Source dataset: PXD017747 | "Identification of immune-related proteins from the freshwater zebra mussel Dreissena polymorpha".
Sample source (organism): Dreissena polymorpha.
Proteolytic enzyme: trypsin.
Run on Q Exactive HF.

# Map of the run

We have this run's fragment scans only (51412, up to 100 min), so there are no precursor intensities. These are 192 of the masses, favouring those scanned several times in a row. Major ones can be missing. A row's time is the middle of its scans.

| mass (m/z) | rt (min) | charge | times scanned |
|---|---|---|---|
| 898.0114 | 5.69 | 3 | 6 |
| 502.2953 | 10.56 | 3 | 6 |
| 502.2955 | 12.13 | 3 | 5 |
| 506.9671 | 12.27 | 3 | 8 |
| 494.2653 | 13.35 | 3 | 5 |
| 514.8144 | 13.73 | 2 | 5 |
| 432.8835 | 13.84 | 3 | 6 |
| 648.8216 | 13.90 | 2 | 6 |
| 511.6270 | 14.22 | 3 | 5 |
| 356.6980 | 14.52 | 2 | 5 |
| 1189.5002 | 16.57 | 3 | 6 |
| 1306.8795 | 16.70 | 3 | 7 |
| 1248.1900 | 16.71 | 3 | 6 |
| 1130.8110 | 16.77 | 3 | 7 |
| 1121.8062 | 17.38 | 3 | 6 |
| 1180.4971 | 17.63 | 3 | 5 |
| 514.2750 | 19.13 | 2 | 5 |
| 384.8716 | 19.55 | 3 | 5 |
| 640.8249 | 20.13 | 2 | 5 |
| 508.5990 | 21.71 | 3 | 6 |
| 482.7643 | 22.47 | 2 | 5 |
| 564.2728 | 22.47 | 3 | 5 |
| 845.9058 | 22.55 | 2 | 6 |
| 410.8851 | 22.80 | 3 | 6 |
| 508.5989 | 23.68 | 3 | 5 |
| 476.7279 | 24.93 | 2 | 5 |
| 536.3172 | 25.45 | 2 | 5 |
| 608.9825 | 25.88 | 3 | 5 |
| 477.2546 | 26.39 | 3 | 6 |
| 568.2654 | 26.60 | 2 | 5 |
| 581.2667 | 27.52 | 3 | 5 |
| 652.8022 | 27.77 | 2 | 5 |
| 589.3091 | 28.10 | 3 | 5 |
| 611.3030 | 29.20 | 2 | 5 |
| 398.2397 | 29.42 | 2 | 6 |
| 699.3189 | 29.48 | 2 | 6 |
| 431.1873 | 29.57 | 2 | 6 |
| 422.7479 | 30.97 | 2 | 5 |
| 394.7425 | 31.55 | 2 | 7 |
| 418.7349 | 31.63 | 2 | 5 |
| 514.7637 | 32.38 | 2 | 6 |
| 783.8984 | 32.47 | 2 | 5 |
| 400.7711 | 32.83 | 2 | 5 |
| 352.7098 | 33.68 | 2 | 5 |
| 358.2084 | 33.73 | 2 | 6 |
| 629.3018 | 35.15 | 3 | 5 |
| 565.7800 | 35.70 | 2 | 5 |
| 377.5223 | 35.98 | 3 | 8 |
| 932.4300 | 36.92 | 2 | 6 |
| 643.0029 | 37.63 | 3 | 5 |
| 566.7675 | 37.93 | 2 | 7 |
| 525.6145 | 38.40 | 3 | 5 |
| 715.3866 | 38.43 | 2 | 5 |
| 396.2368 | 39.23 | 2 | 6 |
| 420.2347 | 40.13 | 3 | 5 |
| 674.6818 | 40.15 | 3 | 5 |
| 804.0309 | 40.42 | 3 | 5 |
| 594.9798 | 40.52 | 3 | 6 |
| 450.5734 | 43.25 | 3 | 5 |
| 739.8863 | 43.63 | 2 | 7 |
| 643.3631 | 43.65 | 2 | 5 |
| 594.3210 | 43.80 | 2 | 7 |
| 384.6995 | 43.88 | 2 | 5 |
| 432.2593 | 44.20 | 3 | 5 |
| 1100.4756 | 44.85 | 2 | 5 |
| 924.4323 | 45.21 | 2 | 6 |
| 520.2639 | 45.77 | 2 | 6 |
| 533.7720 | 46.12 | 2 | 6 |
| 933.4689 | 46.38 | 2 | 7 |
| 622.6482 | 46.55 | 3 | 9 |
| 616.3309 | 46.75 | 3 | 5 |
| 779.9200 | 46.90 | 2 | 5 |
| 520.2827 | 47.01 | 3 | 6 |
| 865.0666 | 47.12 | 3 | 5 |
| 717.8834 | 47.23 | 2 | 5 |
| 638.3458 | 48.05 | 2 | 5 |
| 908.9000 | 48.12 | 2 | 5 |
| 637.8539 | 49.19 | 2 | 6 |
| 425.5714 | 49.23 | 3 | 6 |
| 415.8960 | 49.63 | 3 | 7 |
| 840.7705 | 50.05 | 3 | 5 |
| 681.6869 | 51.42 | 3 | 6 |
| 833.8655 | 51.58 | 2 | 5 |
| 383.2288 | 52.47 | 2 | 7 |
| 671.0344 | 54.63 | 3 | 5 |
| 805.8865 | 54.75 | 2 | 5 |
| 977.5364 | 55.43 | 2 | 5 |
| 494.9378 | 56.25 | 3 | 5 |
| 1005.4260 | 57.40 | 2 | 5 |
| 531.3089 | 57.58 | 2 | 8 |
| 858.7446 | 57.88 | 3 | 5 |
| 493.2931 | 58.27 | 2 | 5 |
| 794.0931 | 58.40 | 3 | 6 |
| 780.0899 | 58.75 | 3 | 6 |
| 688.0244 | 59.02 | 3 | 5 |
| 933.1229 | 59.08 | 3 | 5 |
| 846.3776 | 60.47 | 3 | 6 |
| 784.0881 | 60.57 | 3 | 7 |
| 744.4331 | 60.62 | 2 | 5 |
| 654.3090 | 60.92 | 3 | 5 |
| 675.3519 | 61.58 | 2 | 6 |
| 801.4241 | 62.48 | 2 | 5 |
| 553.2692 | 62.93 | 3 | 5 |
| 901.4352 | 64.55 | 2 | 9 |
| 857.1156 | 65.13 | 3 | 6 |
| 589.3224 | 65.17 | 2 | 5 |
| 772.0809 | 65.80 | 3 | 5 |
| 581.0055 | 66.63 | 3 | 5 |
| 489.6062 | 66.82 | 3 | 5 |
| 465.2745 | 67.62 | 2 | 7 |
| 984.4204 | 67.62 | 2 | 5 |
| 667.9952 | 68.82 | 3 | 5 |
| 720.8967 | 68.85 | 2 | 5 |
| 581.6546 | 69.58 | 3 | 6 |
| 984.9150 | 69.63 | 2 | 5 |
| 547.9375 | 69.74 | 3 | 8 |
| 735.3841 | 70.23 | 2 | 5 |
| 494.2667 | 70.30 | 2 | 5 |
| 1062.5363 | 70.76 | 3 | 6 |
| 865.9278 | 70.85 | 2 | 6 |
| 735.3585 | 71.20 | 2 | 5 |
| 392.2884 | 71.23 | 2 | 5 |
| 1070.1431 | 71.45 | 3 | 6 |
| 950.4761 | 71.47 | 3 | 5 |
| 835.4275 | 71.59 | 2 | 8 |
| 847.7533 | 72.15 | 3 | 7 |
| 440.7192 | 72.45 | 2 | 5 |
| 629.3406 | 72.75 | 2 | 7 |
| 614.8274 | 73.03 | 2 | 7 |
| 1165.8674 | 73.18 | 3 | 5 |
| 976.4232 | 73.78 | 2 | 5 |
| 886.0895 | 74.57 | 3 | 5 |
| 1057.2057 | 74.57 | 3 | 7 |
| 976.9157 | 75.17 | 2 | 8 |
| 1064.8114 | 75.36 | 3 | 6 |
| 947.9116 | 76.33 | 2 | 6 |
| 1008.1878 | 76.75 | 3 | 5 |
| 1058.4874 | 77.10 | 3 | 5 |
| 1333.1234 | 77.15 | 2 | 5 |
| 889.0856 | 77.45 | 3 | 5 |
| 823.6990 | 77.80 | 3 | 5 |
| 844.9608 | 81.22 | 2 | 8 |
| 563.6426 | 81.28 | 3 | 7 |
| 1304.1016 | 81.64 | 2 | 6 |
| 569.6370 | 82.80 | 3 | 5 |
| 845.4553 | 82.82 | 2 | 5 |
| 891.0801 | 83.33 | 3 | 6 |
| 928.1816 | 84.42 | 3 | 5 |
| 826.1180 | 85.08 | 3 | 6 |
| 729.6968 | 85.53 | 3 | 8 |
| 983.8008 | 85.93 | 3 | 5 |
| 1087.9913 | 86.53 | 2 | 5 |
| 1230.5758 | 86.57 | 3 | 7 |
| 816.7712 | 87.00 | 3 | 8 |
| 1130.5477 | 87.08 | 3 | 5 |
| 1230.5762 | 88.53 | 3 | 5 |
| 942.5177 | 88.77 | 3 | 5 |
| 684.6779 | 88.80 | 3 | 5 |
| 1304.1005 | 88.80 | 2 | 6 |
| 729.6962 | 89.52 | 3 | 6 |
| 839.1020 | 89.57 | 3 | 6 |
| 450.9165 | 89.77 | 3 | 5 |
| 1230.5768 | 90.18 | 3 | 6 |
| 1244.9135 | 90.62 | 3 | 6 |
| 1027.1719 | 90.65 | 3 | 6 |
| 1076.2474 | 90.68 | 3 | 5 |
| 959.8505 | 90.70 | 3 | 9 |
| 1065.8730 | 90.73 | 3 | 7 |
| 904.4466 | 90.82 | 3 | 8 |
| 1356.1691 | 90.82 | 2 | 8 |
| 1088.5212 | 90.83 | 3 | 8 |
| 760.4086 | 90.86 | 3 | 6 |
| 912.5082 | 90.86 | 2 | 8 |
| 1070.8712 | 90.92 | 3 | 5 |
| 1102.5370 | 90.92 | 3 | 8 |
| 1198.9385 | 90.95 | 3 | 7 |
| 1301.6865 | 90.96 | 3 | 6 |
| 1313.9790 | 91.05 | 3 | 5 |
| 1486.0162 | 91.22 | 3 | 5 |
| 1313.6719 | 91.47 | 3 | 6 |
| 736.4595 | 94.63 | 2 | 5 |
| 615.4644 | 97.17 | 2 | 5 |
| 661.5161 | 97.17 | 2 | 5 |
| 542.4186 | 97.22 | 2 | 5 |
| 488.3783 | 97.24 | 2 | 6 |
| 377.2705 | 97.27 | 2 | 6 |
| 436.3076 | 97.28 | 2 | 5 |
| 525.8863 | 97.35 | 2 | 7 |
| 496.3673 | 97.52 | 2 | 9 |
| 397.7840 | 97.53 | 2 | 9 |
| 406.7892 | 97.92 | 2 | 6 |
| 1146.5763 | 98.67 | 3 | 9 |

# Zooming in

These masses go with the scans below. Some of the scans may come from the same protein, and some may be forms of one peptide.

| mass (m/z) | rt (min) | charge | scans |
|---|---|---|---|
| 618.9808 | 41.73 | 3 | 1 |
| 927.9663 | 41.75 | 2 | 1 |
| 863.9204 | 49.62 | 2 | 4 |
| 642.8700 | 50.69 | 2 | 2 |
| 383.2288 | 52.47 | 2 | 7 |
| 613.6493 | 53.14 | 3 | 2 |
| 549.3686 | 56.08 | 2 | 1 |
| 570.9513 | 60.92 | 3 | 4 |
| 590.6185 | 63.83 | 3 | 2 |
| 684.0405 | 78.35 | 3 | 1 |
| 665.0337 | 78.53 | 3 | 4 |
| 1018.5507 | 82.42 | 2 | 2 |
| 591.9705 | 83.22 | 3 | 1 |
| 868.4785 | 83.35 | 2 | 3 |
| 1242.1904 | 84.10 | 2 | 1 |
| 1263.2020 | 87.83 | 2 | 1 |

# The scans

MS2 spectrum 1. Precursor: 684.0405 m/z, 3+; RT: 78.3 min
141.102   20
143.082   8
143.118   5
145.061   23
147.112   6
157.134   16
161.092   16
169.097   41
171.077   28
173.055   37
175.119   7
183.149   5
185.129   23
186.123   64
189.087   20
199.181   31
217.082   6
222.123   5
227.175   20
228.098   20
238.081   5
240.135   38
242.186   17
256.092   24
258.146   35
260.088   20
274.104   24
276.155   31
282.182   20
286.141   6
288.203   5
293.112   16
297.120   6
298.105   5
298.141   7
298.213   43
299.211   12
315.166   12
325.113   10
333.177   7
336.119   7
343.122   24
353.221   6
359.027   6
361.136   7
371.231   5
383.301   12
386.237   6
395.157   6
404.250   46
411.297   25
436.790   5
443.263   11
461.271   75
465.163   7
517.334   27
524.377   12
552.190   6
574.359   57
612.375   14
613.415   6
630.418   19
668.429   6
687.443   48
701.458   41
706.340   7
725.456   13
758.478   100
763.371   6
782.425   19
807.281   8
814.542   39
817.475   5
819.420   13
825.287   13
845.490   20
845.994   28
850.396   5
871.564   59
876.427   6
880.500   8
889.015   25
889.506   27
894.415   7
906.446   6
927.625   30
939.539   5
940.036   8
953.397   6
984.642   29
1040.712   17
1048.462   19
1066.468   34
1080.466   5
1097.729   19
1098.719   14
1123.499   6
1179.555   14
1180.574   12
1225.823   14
Assignments: [(147.112, "y1"), (276.155, "y2"), (461.271, "y3"), (574.359, "y4"), (687.443, "y5"), (758.478, "y6"), (871.564, "y7"), (984.642, "y8"), (1097.729, "y9"), (1225.823, "y10"), (613.415, "y10(2+)"), (845.490, "y14(2+)"), (889.015, "y15(2+)"), (939.539, "y16(2+)"), (173.055, "b2"), (274.104, "b3"), (361.136, "b4"), (825.287, "b8"), (953.397, "b9"), (1066.468, "b10"), (1179.555, "b11"), (258.146, "y2-18"), (443.263, "y3-18"), (371.231, "y6-17(2+)"), (880.500, "y15-17(2+)"), (256.092, "b3-18"), (343.122, "b4-18"), (807.281, "b8-18"), (1048.462, "b10-18"), (145.061, "a2"), (157.134, "internal LA-28"), (161.092, "internal TS-28"), (171.077, "internal TS-18"), (185.129, "internal LA"), (189.087, "internal TS"), (199.181, "internal LL-28"), (217.082, "internal DT"), (227.175, "internal LL"), (242.186, "internal KL"), (260.088, "internal SGD"), (293.112, "internal YE"), (298.213, "internal LLA"), (315.166, "internal K[Carbamidomethyl]E"), (336.119, "internal GDY"), (411.297, "internal LLLA"), (465.163, "internal GDYE"), (845.994, "y14(2+) M+1"), (940.036, "y16(2+) M+1")]
Candidate: GDTSGDYEKLLLALIK[Carbamidomethyl]EK
Probability correct: 0.60
Close rivals: GDTSGDYEKLLLALIKE[Carbamidomethyl]K (0.05); GDTSGDYEKLLLALIKEK[Carbamidomethyl] (0.05)
The site of the modification is ambiguous.
From: Annexin (DPMN_098065, A0A9D4R6A9), if the peptide is right

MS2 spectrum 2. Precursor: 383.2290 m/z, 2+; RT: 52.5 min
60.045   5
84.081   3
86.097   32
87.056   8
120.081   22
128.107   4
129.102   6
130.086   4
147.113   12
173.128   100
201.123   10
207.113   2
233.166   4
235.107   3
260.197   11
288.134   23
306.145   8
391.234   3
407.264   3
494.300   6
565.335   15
Assignments: [(147.113, "y1"), (260.197, "y2"), (407.264, "y3"), (494.300, "y4"), (565.335, "y5"), (201.123, "b2"), (129.102, "y1-18"), (130.086, "y1-17"), (60.045, "a1"), (173.128, "a2"), (207.113, "internal SF-28"), (235.107, "internal SF"), (288.134, "internal ASF-18"), (306.145, "internal ASF"), (84.081, "K-17 immonium"), (86.097, "L/I immonium"), (120.081, "F immonium")]
Candidate: SLASFIK
Probability correct: 0.99
From: Annexin (DPMN_098065, A0A9D4R6A9)

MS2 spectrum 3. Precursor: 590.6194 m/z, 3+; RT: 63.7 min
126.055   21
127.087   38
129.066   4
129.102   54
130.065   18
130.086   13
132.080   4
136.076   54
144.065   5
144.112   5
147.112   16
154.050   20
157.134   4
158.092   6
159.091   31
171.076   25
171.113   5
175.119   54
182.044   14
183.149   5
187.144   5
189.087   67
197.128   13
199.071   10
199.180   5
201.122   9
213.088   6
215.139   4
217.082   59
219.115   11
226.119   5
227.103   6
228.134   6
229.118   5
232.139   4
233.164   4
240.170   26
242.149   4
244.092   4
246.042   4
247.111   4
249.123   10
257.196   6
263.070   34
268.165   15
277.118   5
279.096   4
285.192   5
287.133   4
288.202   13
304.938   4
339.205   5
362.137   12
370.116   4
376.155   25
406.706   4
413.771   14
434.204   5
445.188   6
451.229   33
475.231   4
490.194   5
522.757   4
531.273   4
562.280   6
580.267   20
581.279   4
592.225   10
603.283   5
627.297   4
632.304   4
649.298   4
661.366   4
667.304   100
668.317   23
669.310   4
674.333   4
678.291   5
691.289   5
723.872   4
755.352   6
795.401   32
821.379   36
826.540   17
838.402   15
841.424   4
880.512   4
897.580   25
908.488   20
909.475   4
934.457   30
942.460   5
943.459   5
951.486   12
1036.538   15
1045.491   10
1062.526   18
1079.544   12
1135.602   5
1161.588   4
Assignments: [(175.119, "y1"), (451.229, "y3"), (226.119, "y3(2+)"), (580.267, "y4"), (667.304, "y5"), (838.402, "y6"), (951.486, "y7"), (1079.544, "y8"), (217.082, "b2"), (445.188, "b4"), (592.225, "b5"), (691.289, "b6"), (158.092, "y1-17"), (287.133, "y2-17"), (434.204, "y3-17"), (649.298, "y5-18"), (821.379, "y6-17"), (934.457, "y7-17"), (1062.526, "y8-17"), (531.273, "y8-18(2+)"), (1161.588, "y9-17"), (199.071, "b2-18"), (627.297, "b6-64"), (755.352, "b7-64"), (189.087, "a2"), (362.137, "internal DM[Oxidation]V"), (376.155, "internal IDM[Oxidation]"), (490.194, "internal DM[Oxidation]VQ")]
Candidate: SEIDM[Oxidation]VQIK[Carbamyl]SEFER
Probability correct: 0.90
From: Annexin (DPMN_098065, A0A9D4R6A9)

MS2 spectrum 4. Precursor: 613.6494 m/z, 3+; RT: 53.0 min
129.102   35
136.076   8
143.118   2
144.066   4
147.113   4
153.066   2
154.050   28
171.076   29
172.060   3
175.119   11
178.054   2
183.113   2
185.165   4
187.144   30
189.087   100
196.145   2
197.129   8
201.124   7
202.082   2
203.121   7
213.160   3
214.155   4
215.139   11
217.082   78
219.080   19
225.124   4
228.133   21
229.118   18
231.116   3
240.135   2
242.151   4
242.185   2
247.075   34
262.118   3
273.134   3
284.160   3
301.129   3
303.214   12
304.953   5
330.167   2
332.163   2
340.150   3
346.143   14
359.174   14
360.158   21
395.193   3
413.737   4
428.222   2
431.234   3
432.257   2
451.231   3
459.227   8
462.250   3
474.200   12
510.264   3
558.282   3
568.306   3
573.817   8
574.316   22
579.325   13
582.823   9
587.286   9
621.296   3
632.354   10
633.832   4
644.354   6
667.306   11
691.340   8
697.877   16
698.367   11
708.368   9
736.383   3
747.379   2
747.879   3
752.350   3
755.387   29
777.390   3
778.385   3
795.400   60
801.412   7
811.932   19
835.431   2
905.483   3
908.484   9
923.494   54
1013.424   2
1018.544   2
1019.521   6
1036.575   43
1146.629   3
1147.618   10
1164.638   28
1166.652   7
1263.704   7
Assignments: [(147.113, "y1"), (303.214, "y2"), (432.257, "y3"), (579.325, "y4"), (708.368, "y5"), (795.400, "y6"), (923.494, "y7"), (462.250, "y7(2+)"), (1036.575, "y8"), (1164.638, "y9"), (582.823, "y9(2+)"), (1263.704, "y10"), (632.354, "y10(2+)"), (697.877, "y11(2+)"), (755.387, "y12(2+)"), (811.932, "y13(2+)"), (217.082, "b2"), (330.167, "b3"), (129.102, "y1-18"), (691.340, "y5-17"), (777.390, "y6-18"), (905.483, "y7-18"), (1146.629, "y9-18"), (1147.618, "y9-17"), (573.817, "y9-18(2+)"), (189.087, "a2"), (201.124, "internal ID-28"), (203.121, "internal MV-28"), (214.155, "internal QI-28"), (219.080, "internal DM-28"), (228.133, "internal VQ"), (229.118, "internal ID"), (231.116, "internal MV"), (242.151, "internal QI"), (242.185, "internal IK"), (247.075, "internal DM"), (346.143, "internal DMV"), (359.174, "internal MVQ"), (360.158, "internal IDM"), (459.227, "internal IDMV"), (474.200, "internal DMVQ")]
Candidate: SEIDMVQIKSEFERK
Probability correct: 0.99
From: Annexin (DPMN_098065, A0A9D4R6A9)

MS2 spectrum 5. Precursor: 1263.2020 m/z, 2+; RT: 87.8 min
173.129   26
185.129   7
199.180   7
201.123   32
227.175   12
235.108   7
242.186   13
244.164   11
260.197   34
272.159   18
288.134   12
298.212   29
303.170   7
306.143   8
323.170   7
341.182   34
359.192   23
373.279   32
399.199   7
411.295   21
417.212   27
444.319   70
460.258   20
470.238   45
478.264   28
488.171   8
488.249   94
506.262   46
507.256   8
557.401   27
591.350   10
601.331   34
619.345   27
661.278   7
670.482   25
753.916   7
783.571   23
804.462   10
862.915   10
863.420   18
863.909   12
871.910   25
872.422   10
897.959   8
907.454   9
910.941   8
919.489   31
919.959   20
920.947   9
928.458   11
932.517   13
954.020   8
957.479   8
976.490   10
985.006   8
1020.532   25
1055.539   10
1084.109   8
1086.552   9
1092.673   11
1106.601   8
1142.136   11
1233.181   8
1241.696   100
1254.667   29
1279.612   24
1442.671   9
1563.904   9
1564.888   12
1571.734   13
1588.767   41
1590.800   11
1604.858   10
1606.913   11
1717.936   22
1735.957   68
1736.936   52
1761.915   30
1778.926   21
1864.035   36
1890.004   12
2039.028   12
Assignments: [(260.197, "y2"), (373.279, "y3"), (444.319, "y4"), (557.401, "y5"), (670.482, "y6"), (783.571, "y7"), (1606.913, "y14"), (1778.926, "y16"), (954.020, "y17(2+)"), (1084.109, "y19(2+)"), (201.123, "b2"), (272.159, "b3"), (359.192, "b4"), (506.262, "b5"), (619.345, "b6"), (804.462, "b8"), (919.489, "b9"), (1020.532, "b10"), (1279.612, "b13"), (1442.671, "b14"), (1571.734, "b15"), (871.910, "b16(2+)"), (928.458, "b17(2+)"), (985.006, "b18(2+)"), (242.186, "y2-18"), (1761.915, "y16-17"), (1890.004, "y17-17"), (341.182, "b4-18"), (488.249, "b5-18"), (601.331, "b6-18"), (862.915, "b16-18(2+)"), (919.959, "b17-17(2+)"), (976.490, "b18-17(2+)"), (173.129, "a2"), (244.164, "a3"), (478.264, "a5"), (591.350, "a6"), (1254.667, "p-17(2+)"), (185.129, "internal LA"), (199.180, "internal LL-28"), (227.175, "internal LL"), (235.108, "internal SF"), (288.134, "internal ASF-18"), (298.212, "internal LLA"), (306.143, "internal ASF"), (411.295, "internal LLLA"), (863.420, "b16-18(2+) M+1")]
Candidate: SLASFIKGDTSGDYEK[Carbamyl]LLLALIK
Probability correct: 0.90
From: Annexin (DPMN_098065, A0A9D4R6A9)

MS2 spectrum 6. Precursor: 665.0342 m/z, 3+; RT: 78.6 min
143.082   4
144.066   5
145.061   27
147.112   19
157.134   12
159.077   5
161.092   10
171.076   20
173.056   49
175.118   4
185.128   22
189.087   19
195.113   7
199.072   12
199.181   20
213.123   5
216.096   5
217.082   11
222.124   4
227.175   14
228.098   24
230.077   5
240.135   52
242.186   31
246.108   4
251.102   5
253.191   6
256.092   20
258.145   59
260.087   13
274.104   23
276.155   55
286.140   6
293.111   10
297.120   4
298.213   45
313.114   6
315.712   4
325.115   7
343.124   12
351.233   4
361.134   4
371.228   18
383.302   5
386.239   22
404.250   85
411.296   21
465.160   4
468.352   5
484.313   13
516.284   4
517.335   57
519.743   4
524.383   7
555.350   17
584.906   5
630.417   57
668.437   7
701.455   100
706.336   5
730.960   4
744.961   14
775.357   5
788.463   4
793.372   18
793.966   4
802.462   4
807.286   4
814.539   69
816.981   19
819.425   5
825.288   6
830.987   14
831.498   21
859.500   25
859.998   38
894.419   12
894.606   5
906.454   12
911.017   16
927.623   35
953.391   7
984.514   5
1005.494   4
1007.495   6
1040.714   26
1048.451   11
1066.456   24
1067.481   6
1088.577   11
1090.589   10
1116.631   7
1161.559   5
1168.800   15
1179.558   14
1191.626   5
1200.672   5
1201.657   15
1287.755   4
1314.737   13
Assignments: [(147.112, "y1"), (276.155, "y2"), (404.250, "y3"), (517.335, "y4"), (630.417, "y5"), (315.712, "y5(2+)"), (701.455, "y6"), (351.233, "y6(2+)"), (814.539, "y7"), (927.623, "y8"), (1040.714, "y9"), (1168.800, "y10"), (584.906, "y10(2+)"), (730.960, "y12(2+)"), (788.463, "y13(2+)"), (816.981, "y14(2+)"), (911.017, "y16(2+)"), (173.056, "b2"), (274.104, "b3"), (361.134, "b4"), (825.288, "b8"), (953.391, "b9"), (1066.456, "b10"), (1179.558, "b11"), (258.145, "y2-18"), (386.239, "y3-18"), (256.092, "b3-18"), (343.124, "b4-18"), (807.286, "b8-18"), (1048.451, "b10-18"), (145.061, "a2"), (246.108, "a3"), (157.134, "internal LA-28"), (161.092, "internal TS-28"), (171.076, "internal TS-18"), (185.128, "internal LA"), (189.087, "internal TS"), (199.072, "internal DT-18"), (199.181, "internal LL-28"), (217.082, "internal DT"), (227.175, "internal LL"), (242.186, "internal KL"), (260.087, "internal SGD"), (293.111, "internal YE"), (298.213, "internal LLA"), (371.228, "internal EKL"), (411.296, "internal LLLA"), (465.160, "internal GDYE"), (468.352, "internal KLLL"), (484.313, "internal EKLL")]
Candidate: GDTSGDYEKLLLALIKEK
Probability correct: 0.99
From: Annexin (DPMN_098065, A0A9D4R6A9)

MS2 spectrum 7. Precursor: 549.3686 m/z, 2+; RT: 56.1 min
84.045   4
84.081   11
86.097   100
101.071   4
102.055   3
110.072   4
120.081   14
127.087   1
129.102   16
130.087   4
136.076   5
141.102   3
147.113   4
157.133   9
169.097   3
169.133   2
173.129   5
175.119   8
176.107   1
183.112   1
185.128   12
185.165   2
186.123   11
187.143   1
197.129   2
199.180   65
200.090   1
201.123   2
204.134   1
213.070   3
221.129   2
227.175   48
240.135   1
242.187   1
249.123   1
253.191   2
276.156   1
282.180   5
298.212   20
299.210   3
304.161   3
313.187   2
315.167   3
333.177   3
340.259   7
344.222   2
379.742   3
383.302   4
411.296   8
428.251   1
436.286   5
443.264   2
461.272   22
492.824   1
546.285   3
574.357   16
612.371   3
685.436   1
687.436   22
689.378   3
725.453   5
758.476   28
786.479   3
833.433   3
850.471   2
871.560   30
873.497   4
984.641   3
Assignments: [(147.113, "y1"), (333.177, "y2"), (461.272, "y3"), (574.357, "y4"), (687.436, "y5"), (344.222, "y5(2+)"), (758.476, "y6"), (379.742, "y6(2+)"), (871.560, "y7"), (436.286, "y7(2+)"), (984.641, "y8"), (492.824, "y8(2+)"), (227.175, "b2"), (340.259, "b3"), (411.296, "b4"), (129.102, "y1-18"), (130.087, "y1-17"), (315.167, "y2-18"), (443.264, "y3-18"), (199.180, "a2"), (383.302, "a4"), (157.133, "internal LA-28"), (185.128, "internal LA"), (242.187, "internal IK"), (298.212, "internal LLA"), (428.251, "internal IKE[Carbamidomethyl]"), (84.081, "K-17 immonium"), (86.097, "L/I immonium")]
Candidate: LLLALIKE[Carbamidomethyl]K
Probability correct: 0.55
Close rivals: LLLALIK[Carbamidomethyl]EK (0.15)
The site of the modification is ambiguous.
From: Annexin (DPMN_098065, A0A9D4R6A9), if the peptide is right

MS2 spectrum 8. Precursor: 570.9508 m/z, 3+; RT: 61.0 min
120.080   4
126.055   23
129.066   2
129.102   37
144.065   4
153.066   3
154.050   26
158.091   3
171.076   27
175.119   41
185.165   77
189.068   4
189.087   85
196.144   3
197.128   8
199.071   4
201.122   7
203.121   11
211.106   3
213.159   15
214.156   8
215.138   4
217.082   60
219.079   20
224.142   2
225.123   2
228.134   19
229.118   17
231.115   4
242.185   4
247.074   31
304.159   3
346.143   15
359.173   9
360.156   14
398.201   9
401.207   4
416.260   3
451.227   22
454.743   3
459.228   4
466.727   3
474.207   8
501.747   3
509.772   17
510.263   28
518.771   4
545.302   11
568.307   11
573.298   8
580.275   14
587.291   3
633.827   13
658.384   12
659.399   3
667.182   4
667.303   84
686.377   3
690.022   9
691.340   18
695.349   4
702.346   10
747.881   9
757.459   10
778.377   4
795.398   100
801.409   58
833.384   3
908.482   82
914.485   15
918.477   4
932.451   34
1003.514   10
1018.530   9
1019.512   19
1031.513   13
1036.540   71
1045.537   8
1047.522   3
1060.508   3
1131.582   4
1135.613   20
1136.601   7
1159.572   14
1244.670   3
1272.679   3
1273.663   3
Compared with scan 4, this peptide measures about 128.10 Da lighter. The peaks in common include scan 4's b2. Moved by the same mass: scan 4's y2 to 175.119 (y1 here), y3 to 304.159 (y2 here), y4 to 451.227 (y3 here), y5 to 580.275 (y4 here), y6 to 667.303 (y5 here).
Assignments: [(175.119, "y1"), (304.159, "y2"), (451.227, "y3"), (580.275, "y4"), (667.303, "y5"), (795.398, "y6"), (398.201, "y6(2+)"), (908.482, "y7"), (454.743, "y7(2+)"), (1036.540, "y8"), (518.771, "y8(2+)"), (1135.613, "y9"), (568.307, "y9(2+)"), (633.827, "y10(2+)"), (691.340, "y11(2+)"), (747.881, "y12(2+)"), (217.082, "b2"), (1131.582, "b10"), (158.091, "y1-17"), (778.377, "y6-17"), (1018.530, "y8-18"), (1019.512, "y8-17"), (509.772, "y8-18(2+)"), (510.263, "y8-17(2+)"), (199.071, "b2-18"), (189.087, "a2"), (201.122, "internal ID-28"), (203.121, "internal MV-28"), (219.079, "internal DM-28"), (228.134, "internal VQ"), (229.118, "internal ID"), (231.115, "internal MV"), (242.185, "internal IK"), (247.074, "internal DM"), (346.143, "internal DMV"), (359.173, "internal MVQ"), (360.156, "internal IDM"), (459.228, "internal IDMV"), (120.080, "F immonium")]
Candidate: SEIDMVQIKSEFER
Probability correct: 0.99
From: Annexin (DPMN_098065, A0A9D4R6A9)

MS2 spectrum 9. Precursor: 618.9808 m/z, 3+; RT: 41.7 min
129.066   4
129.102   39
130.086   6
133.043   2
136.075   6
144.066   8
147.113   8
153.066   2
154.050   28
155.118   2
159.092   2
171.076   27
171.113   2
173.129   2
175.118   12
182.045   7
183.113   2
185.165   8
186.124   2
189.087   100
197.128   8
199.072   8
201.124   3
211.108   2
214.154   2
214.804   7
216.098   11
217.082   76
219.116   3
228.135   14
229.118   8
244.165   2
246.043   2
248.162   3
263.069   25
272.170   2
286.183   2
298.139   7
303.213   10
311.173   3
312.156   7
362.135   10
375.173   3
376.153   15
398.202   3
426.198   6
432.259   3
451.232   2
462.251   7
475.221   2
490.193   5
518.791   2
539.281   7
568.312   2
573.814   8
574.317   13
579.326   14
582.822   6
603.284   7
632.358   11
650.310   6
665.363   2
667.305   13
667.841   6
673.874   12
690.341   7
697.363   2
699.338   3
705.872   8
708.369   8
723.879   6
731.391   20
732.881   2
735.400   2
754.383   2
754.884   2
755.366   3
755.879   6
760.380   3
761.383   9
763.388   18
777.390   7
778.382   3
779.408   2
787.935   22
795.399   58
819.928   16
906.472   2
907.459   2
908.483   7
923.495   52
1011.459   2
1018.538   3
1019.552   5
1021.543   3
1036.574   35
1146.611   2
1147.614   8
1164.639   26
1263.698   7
Relative to scan 4, the neutral mass is about 15.99 Da heavier. Shared peaks include scan 4's y6, y7, y7(2+), y8, y9, y9(2+), y10 and y10(2+). Shifted by that mass, divided by the ion's charge: that scan's y11(2+) to 705.872, y12(2+) to 763.388, y13(2+) to 819.928.
Assignments: [(147.113, "y1"), (303.213, "y2"), (432.259, "y3"), (579.326, "y4"), (708.369, "y5"), (795.399, "y6"), (398.202, "y6(2+)"), (923.495, "y7"), (462.251, "y7(2+)"), (1036.574, "y8"), (518.791, "y8(2+)"), (1164.639, "y9"), (582.822, "y9(2+)"), (1263.698, "y10"), (632.358, "y10(2+)"), (705.872, "y11(2+)"), (763.388, "y12(2+)"), (819.928, "y13(2+)"), (217.082, "b2"), (129.102, "y1-18"), (130.086, "y1-17"), (286.183, "y2-17"), (777.390, "y6-18"), (778.382, "y6-17"), (906.472, "y7-17"), (1019.552, "y8-17"), (1146.611, "y9-18"), (1147.614, "y9-17"), (573.814, "y9-18(2+)"), (574.317, "y9-17(2+)"), (673.874, "y11-64(2+)"), (697.363, "y11-17(2+)"), (731.391, "y12-64(2+)"), (754.383, "y12-18(2+)"), (754.884, "y12-17(2+)"), (787.935, "y13-64(2+)"), (199.072, "b2-18"), (312.156, "b3-18"), (189.087, "a2"), (201.124, "internal ID-28"), (228.135, "internal VQ"), (229.118, "internal ID"), (263.069, "internal DM[Oxidation]"), (362.135, "internal DM[Oxidation]V"), (375.173, "internal M[Oxidation]VQ"), (376.153, "internal IDM[Oxidation]"), (475.221, "internal IDM[Oxidation]V"), (490.193, "internal DM[Oxidation]VQ")]
Candidate: SEIDM[Oxidation]VQIKSEFERK
Probability correct: 0.99
From: Annexin (DPMN_098065, A0A9D4R6A9)

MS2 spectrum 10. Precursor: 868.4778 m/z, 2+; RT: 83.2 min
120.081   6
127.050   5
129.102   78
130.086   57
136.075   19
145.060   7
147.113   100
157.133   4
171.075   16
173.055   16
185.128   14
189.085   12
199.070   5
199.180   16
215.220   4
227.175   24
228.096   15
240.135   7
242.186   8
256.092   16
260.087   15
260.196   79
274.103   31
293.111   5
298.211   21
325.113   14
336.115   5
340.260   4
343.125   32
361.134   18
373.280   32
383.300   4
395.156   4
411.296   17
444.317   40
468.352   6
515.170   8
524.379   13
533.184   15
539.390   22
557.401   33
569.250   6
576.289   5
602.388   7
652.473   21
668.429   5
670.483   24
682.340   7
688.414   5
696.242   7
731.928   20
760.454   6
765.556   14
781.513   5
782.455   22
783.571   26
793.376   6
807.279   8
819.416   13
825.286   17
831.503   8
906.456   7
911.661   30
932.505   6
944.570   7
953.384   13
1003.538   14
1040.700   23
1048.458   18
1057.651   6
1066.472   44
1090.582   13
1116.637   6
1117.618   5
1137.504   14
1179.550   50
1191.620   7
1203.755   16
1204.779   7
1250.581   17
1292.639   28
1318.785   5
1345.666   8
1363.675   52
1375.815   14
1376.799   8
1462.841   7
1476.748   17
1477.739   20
Against scan 6, this peptide measures about 257.14 Da lighter. The peaks in common include that scan's b2, b3, b4, b8, b9, b10, b11 and y1. Moved by the same mass: scan 6's y4 to 260.196 (y2 here), y5 to 373.280 (y3 here), y6 to 444.317 (y4 here), y7 to 557.401 (y5 here), y8 to 670.483 (y6 here).
Assignments: [(147.113, "y1"), (260.196, "y2"), (373.280, "y3"), (444.317, "y4"), (557.401, "y5"), (670.483, "y6"), (783.571, "y7"), (911.661, "y8"), (1040.700, "y9"), (1203.755, "y10"), (602.388, "y10(2+)"), (1318.785, "y11"), (1375.815, "y12"), (688.414, "y12(2+)"), (1462.841, "y13"), (731.928, "y13(2+)"), (782.455, "y14(2+)"), (173.055, "b2"), (274.103, "b3"), (361.134, "b4"), (533.184, "b6"), (696.242, "b7"), (825.286, "b8"), (953.384, "b9"), (1066.472, "b10"), (1179.550, "b11"), (1292.639, "b12"), (1363.675, "b13"), (682.340, "b13(2+)"), (1476.748, "b14"), (129.102, "y1-18"), (130.086, "y1-17"), (242.186, "y2-18"), (256.092, "b3-18"), (343.125, "b4-18"), (515.170, "b6-18"), (807.279, "b8-18"), (1048.458, "b10-18"), (1345.666, "b13-18"), (145.060, "a2"), (157.133, "internal LA-28"), (171.075, "internal TS-18"), (185.128, "internal LA"), (189.085, "internal TS"), (199.180, "internal LL-28"), (227.175, "internal LL"), (260.087, "internal SGD"), (293.111, "internal YE"), (298.211, "internal LLA"), (340.260, "internal LLL"), (411.296, "internal LLLA"), (468.352, "internal KLLL"), (136.075, "Y immonium"), (1477.739, "b14 M+1")]
Candidate: GDTSGDYEKLLLALIK
Probability correct: 0.99
From: Annexin (DPMN_098065, A0A9D4R6A9)

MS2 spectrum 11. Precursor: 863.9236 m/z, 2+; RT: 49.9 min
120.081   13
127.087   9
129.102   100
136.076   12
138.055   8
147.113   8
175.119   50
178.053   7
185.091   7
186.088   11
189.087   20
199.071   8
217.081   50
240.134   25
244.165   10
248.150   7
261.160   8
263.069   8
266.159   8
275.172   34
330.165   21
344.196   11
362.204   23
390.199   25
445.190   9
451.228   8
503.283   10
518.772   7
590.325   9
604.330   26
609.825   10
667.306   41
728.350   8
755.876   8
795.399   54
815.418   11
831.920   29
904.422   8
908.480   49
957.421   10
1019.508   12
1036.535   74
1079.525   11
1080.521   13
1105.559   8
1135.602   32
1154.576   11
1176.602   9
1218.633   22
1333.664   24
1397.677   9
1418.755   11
Relative to scan 8, this peptide measures about 16.00 Da heavier. Shared peaks include scan 8's y1, y3, y5, y6, y7, y8, y8(2+) and y9. Shifted by that mass, divided by the ion's charge: scan 8's y12(2+) to 755.876.
Assignments: [(175.119, "y1"), (451.228, "y3"), (667.306, "y5"), (795.399, "y6"), (908.480, "y7"), (1036.535, "y8"), (518.772, "y8(2+)"), (1135.602, "y9"), (1397.677, "y11"), (755.876, "y12(2+)"), (217.081, "b2"), (330.165, "b3"), (445.190, "b4"), (1019.508, "y8-17"), (1333.664, "y11-64"), (199.071, "b2-18"), (189.087, "a2"), (831.920, "p-64(2+)"), (263.069, "internal DM[Oxidation]"), (120.081, "F immonium")]
Candidate: SEIDM[Oxidation]VQIKSEFER
Probability correct: 0.99
From: Annexin (DPMN_098065, A0A9D4R6A9)

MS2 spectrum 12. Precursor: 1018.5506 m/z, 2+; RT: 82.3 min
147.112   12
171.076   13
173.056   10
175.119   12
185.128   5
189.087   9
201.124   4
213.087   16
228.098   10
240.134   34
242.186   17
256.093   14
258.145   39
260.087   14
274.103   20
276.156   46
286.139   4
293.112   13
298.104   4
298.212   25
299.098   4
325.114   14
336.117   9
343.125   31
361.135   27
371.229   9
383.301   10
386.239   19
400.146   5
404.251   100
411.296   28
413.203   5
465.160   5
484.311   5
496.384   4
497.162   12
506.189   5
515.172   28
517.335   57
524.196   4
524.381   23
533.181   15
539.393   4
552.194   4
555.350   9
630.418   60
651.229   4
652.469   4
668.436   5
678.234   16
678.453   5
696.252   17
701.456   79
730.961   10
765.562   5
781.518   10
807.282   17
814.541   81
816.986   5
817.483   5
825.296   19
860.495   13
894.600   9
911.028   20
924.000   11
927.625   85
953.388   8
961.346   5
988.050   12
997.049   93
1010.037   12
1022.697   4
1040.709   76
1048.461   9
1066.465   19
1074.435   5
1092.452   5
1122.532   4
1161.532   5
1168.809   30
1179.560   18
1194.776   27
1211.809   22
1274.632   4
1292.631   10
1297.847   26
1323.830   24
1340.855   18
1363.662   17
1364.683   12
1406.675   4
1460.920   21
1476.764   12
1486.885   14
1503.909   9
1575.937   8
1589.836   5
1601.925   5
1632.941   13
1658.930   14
Against scan 6, the neutral mass is about 43.01 Da heavier. Shared peaks include that scan's y2, y3, y4, y5, y6, y7, y8 and y9. Shifted by that mass: that scan's y10 to 1211.809.
Assignments: [(147.112, "y1"), (276.156, "y2"), (404.251, "y3"), (517.335, "y4"), (630.418, "y5"), (701.456, "y6"), (814.541, "y7"), (927.625, "y8"), (1040.709, "y9"), (1211.809, "y10"), (1340.855, "y11"), (1503.909, "y12"), (173.056, "b2"), (274.103, "b3"), (361.135, "b4"), (533.181, "b6"), (696.252, "b7"), (825.296, "b8"), (1406.675, "b13"), (258.145, "y2-18"), (386.239, "y3-18"), (1022.697, "y9-18"), (1194.776, "y10-17"), (1323.830, "y11-17"), (1486.885, "y12-17"), (1601.925, "y13-17"), (1658.930, "y14-17"), (256.093, "b3-18"), (343.125, "b4-18"), (400.146, "b5-18"), (515.172, "b6-18"), (678.234, "b7-18"), (807.282, "b8-18"), (1092.452, "b10-17"), (1010.037, "p-17(2+)"), (171.076, "internal TS-18"), (185.128, "internal LA"), (189.087, "internal TS"), (242.186, "internal IK"), (260.087, "internal SGD"), (293.112, "internal YE"), (298.212, "internal LLA"), (336.117, "internal GDY"), (371.229, "internal IKE"), (411.296, "internal LLLA"), (465.160, "internal GDYE"), (484.311, "internal LIKE")]
Candidate: GDTSGDYEK[Carbamyl]LLLALIKEK
Probability correct: 0.90
From: Annexin (DPMN_098065, A0A9D4R6A9)

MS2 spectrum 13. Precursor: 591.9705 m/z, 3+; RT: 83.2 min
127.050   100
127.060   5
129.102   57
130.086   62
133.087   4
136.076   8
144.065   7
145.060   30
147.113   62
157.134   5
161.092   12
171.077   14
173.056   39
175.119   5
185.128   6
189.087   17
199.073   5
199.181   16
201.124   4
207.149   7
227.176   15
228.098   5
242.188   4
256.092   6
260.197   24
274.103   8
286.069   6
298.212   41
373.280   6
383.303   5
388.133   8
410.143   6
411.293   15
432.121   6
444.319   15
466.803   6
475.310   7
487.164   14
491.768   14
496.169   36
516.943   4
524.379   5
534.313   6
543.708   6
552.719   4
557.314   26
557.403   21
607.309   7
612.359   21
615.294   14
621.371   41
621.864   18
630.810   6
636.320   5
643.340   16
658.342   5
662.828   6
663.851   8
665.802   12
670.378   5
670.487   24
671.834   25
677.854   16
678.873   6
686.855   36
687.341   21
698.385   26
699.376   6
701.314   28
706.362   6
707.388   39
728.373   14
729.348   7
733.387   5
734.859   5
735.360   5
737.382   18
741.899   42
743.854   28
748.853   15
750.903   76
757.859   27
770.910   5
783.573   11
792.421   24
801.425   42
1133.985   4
Compared with scan 10, this peptide measures about 37.95 Da heavier. The peaks in common include scan 10's b3, y1, y2, y3, y4, y5, y6 and y7. Shifted by that mass, divided by the ion's charge: scan 10's b13(2+) to 701.314, y12(2+) to 707.388, y13(2+) to 750.903, y14(2+) to 801.425.
Assignments: [(147.113, "y1"), (260.197, "y2"), (373.280, "y3"), (444.319, "y4"), (557.403, "y5"), (670.487, "y6"), (783.573, "y7"), (678.873, "y11(2+)"), (707.388, "y12(2+)"), (750.903, "y13(2+)"), (801.425, "y14(2+)"), (173.056, "b2"), (274.103, "b3"), (496.169, "b9(2+)"), (552.719, "b10(2+)"), (665.802, "b12(2+)"), (701.314, "b13(2+)"), (757.859, "b14(2+)"), (129.102, "y1-18"), (130.086, "y1-17"), (242.188, "y2-18"), (612.359, "y10-18(2+)"), (698.385, "y12-18(2+)"), (741.899, "y13-18(2+)"), (792.421, "y14-18(2+)"), (256.092, "b3-18"), (487.164, "b9-18(2+)"), (543.708, "b10-18(2+)"), (748.853, "b14-18(2+)"), (145.060, "a2"), (157.134, "internal LA-28"), (161.092, "internal TS-28"), (171.077, "internal TS-18"), (185.128, "internal LA"), (189.087, "internal TS"), (199.181, "internal LL-28"), (227.176, "internal LL"), (298.212, "internal LLA"), (136.076, "Y immonium")]
Candidate: GDTSGDYEKLLLALIK plus a calcium ion in place of two protons (+37.947 Da), site not determined
Probability correct: 0.90
From: Annexin (DPMN_098065, A0A9D4R6A9)

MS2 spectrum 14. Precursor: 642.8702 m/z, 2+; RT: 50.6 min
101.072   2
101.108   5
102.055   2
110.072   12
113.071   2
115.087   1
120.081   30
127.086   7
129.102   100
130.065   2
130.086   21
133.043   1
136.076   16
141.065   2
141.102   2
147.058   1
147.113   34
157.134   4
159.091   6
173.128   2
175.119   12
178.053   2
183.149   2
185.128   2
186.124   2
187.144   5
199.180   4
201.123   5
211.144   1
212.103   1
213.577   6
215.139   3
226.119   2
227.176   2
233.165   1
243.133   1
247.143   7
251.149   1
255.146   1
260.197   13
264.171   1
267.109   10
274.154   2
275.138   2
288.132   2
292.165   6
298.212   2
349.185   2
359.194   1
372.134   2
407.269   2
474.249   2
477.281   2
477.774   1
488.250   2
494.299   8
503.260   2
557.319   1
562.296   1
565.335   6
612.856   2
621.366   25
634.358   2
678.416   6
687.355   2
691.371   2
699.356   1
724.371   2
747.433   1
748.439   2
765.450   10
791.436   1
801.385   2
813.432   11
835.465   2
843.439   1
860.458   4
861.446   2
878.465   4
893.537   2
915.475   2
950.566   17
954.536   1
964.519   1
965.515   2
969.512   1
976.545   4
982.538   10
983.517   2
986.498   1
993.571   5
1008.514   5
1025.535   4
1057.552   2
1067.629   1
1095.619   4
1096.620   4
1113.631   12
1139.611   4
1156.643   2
Against scan 2, the neutral mass is about 519.28 Da heavier. Recurring here: scan 2's y1, y2, y3, y4 and y5.
Assignments: [(147.113, "y1"), (260.197, "y2"), (407.269, "y3"), (494.299, "y4"), (565.335, "y5"), (678.416, "y6"), (765.450, "y7"), (993.571, "y9"), (1156.643, "y10"), (292.165, "b2"), (349.185, "b3"), (791.436, "b7"), (878.465, "b8"), (1025.535, "b9"), (129.102, "y1-18"), (130.086, "y1-17"), (747.433, "y7-18"), (748.439, "y7-17"), (976.545, "y9-17"), (1139.611, "y10-17"), (274.154, "b2-18"), (275.138, "b2-17"), (503.260, "b4-17"), (860.458, "b8-18"), (861.446, "b8-17"), (1008.514, "b9-17"), (101.108, "a1"), (264.171, "a2"), (634.358, "p-17(2+)"), (359.194, "internal SLAS"), (120.081, "F immonium"), (136.076, "Y immonium")]
Candidate: KYGK[Carbamyl]SLASFIK
Probability correct: 0.90
From: Annexin (DPMN_098065, A0A9D4R6A9)

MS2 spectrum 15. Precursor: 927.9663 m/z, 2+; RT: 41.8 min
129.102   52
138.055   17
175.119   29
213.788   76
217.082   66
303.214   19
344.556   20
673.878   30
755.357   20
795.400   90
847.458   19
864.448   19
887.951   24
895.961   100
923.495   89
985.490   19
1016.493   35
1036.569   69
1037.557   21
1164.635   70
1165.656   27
The same neutral mass as scan 9, at another charge and at about the same time. Recurring here: that scan's b2, y2, y6, y7, y8 and y9.
Assignments: [(303.214, "y2"), (795.400, "y6"), (923.495, "y7"), (1036.569, "y8"), (1164.635, "y9"), (217.082, "b2"), (129.102, "y1-18"), (755.357, "b7-64")]
Candidate: SEIDM[Oxidation]VQIKSEFERK
Probability correct: 0.90
From: Annexin (DPMN_098065, A0A9D4R6A9)

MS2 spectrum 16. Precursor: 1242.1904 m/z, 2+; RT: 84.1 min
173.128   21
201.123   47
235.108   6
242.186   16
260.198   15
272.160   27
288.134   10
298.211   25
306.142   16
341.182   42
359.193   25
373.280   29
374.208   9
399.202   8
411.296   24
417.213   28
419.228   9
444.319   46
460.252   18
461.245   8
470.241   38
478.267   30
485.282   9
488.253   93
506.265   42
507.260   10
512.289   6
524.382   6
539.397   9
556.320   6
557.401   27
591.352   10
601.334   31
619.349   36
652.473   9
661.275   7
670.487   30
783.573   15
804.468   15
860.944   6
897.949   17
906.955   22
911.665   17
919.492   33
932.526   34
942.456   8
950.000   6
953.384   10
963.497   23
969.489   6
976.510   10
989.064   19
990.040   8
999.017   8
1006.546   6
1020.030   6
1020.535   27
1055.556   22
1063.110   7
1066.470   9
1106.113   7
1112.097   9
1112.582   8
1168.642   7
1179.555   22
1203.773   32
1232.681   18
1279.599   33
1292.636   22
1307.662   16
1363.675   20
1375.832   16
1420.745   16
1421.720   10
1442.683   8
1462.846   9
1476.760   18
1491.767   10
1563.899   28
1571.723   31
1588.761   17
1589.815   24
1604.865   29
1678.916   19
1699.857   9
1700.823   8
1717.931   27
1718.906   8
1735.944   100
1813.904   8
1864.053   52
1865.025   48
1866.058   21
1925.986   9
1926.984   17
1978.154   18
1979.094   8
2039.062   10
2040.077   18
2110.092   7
Assignments: [(260.198, "y2"), (373.280, "y3"), (444.319, "y4"), (557.401, "y5"), (670.487, "y6"), (783.573, "y7"), (911.665, "y8"), (1203.773, "y10"), (1375.832, "y12"), (1462.846, "y13"), (1563.899, "y14"), (1678.916, "y15"), (1735.944, "y16"), (1864.053, "y17"), (932.526, "y17(2+)"), (989.064, "y18(2+)"), (1106.113, "y20(2+)"), (201.123, "b2"), (272.160, "b3"), (359.193, "b4"), (506.265, "b5"), (619.349, "b6"), (804.468, "b8"), (919.492, "b9"), (1020.535, "b10"), (1279.599, "b13"), (1442.683, "b14"), (1571.723, "b15"), (906.955, "b17(2+)"), (1925.986, "b18"), (963.497, "b18(2+)"), (2039.062, "b19"), (1020.030, "b19(2+)"), (2110.092, "b20"), (1055.556, "b20(2+)"), (1112.097, "b21(2+)"), (1168.642, "b22(2+)"), (242.186, "y2-18"), (1717.931, "y16-18"), (1718.906, "y16-17"), (341.182, "b4-18"), (488.253, "b5-18"), (601.334, "b6-18"), (897.949, "b17-18(2+)"), (173.128, "a2"), (478.267, "a5"), (591.352, "a6"), (1232.681, "p-18(2+)"), (235.108, "internal SF"), (298.211, "internal LLA"), (411.296, "internal LLLA"), (419.228, "internal LASF"), (1926.984, "b18 M+1"), (2040.077, "b19 M+1")]
Candidate: SLASFIKGDTSGDYEKLLLALIK at M+1
Probability correct: 0.99
From: Annexin (DPMN_098065, A0A9D4R6A9)

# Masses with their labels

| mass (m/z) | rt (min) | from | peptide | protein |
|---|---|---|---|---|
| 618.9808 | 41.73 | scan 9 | SEIDM[Oxidation]VQIKSEFERK | Annexin (A0A9D4R6A9) |
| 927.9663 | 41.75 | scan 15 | SEIDM[Oxidation]VQIKSEFERK | Annexin (A0A9D4R6A9) |
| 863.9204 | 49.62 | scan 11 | SEIDM[Oxidation]VQIKSEFER | Annexin (A0A9D4R6A9) |
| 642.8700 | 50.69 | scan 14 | KYGK[Carbamyl]SLASFIK | Annexin (A0A9D4R6A9) |
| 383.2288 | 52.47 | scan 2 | SLASFIK | Annexin (A0A9D4R6A9) |
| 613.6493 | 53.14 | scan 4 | SEIDMVQIKSEFERK | Annexin (A0A9D4R6A9) |
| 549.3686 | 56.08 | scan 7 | LLLALIKE[Carbamidomethyl]K (uncertain) | Annexin (A0A9D4R6A9), if the peptide is right |
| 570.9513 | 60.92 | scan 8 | SEIDMVQIKSEFER | Annexin (A0A9D4R6A9) |
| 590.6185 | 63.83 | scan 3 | SEIDM[Oxidation]VQIK[Carbamyl]SEFER | Annexin (A0A9D4R6A9) |
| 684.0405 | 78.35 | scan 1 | GDTSGDYEKLLLALIK[Carbamidomethyl]EK (uncertain) | Annexin (A0A9D4R6A9), if the peptide is right |
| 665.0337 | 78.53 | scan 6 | GDTSGDYEKLLLALIKEK | Annexin (A0A9D4R6A9) |
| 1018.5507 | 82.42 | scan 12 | GDTSGDYEK[Carbamyl]LLLALIKEK | Annexin (A0A9D4R6A9) |
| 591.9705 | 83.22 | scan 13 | GDTSGDYEKLLLALIK with a calcium ion in place of two protons (+37.947 Da); the site is not settled | Annexin (A0A9D4R6A9) |
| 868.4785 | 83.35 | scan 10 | GDTSGDYEKLLLALIK | Annexin (A0A9D4R6A9) |
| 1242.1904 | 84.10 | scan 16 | SLASFIKGDTSGDYEKLLLALIK at M+1 | Annexin (A0A9D4R6A9) |
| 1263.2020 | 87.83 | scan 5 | SLASFIKGDTSGDYEK[Carbamyl]LLLALIK | Annexin (A0A9D4R6A9) |

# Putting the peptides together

- Scans 2, 3, 4, 5, 6, 8, 9, 10, 11, 12, 13, 14, 15 and 16: 7 peptides of Annexin (DPMN_098065, A0A9D4R6A9). These scans cover residues 286-328 of its 328 residues. Scans 1 and 7 may belong here too.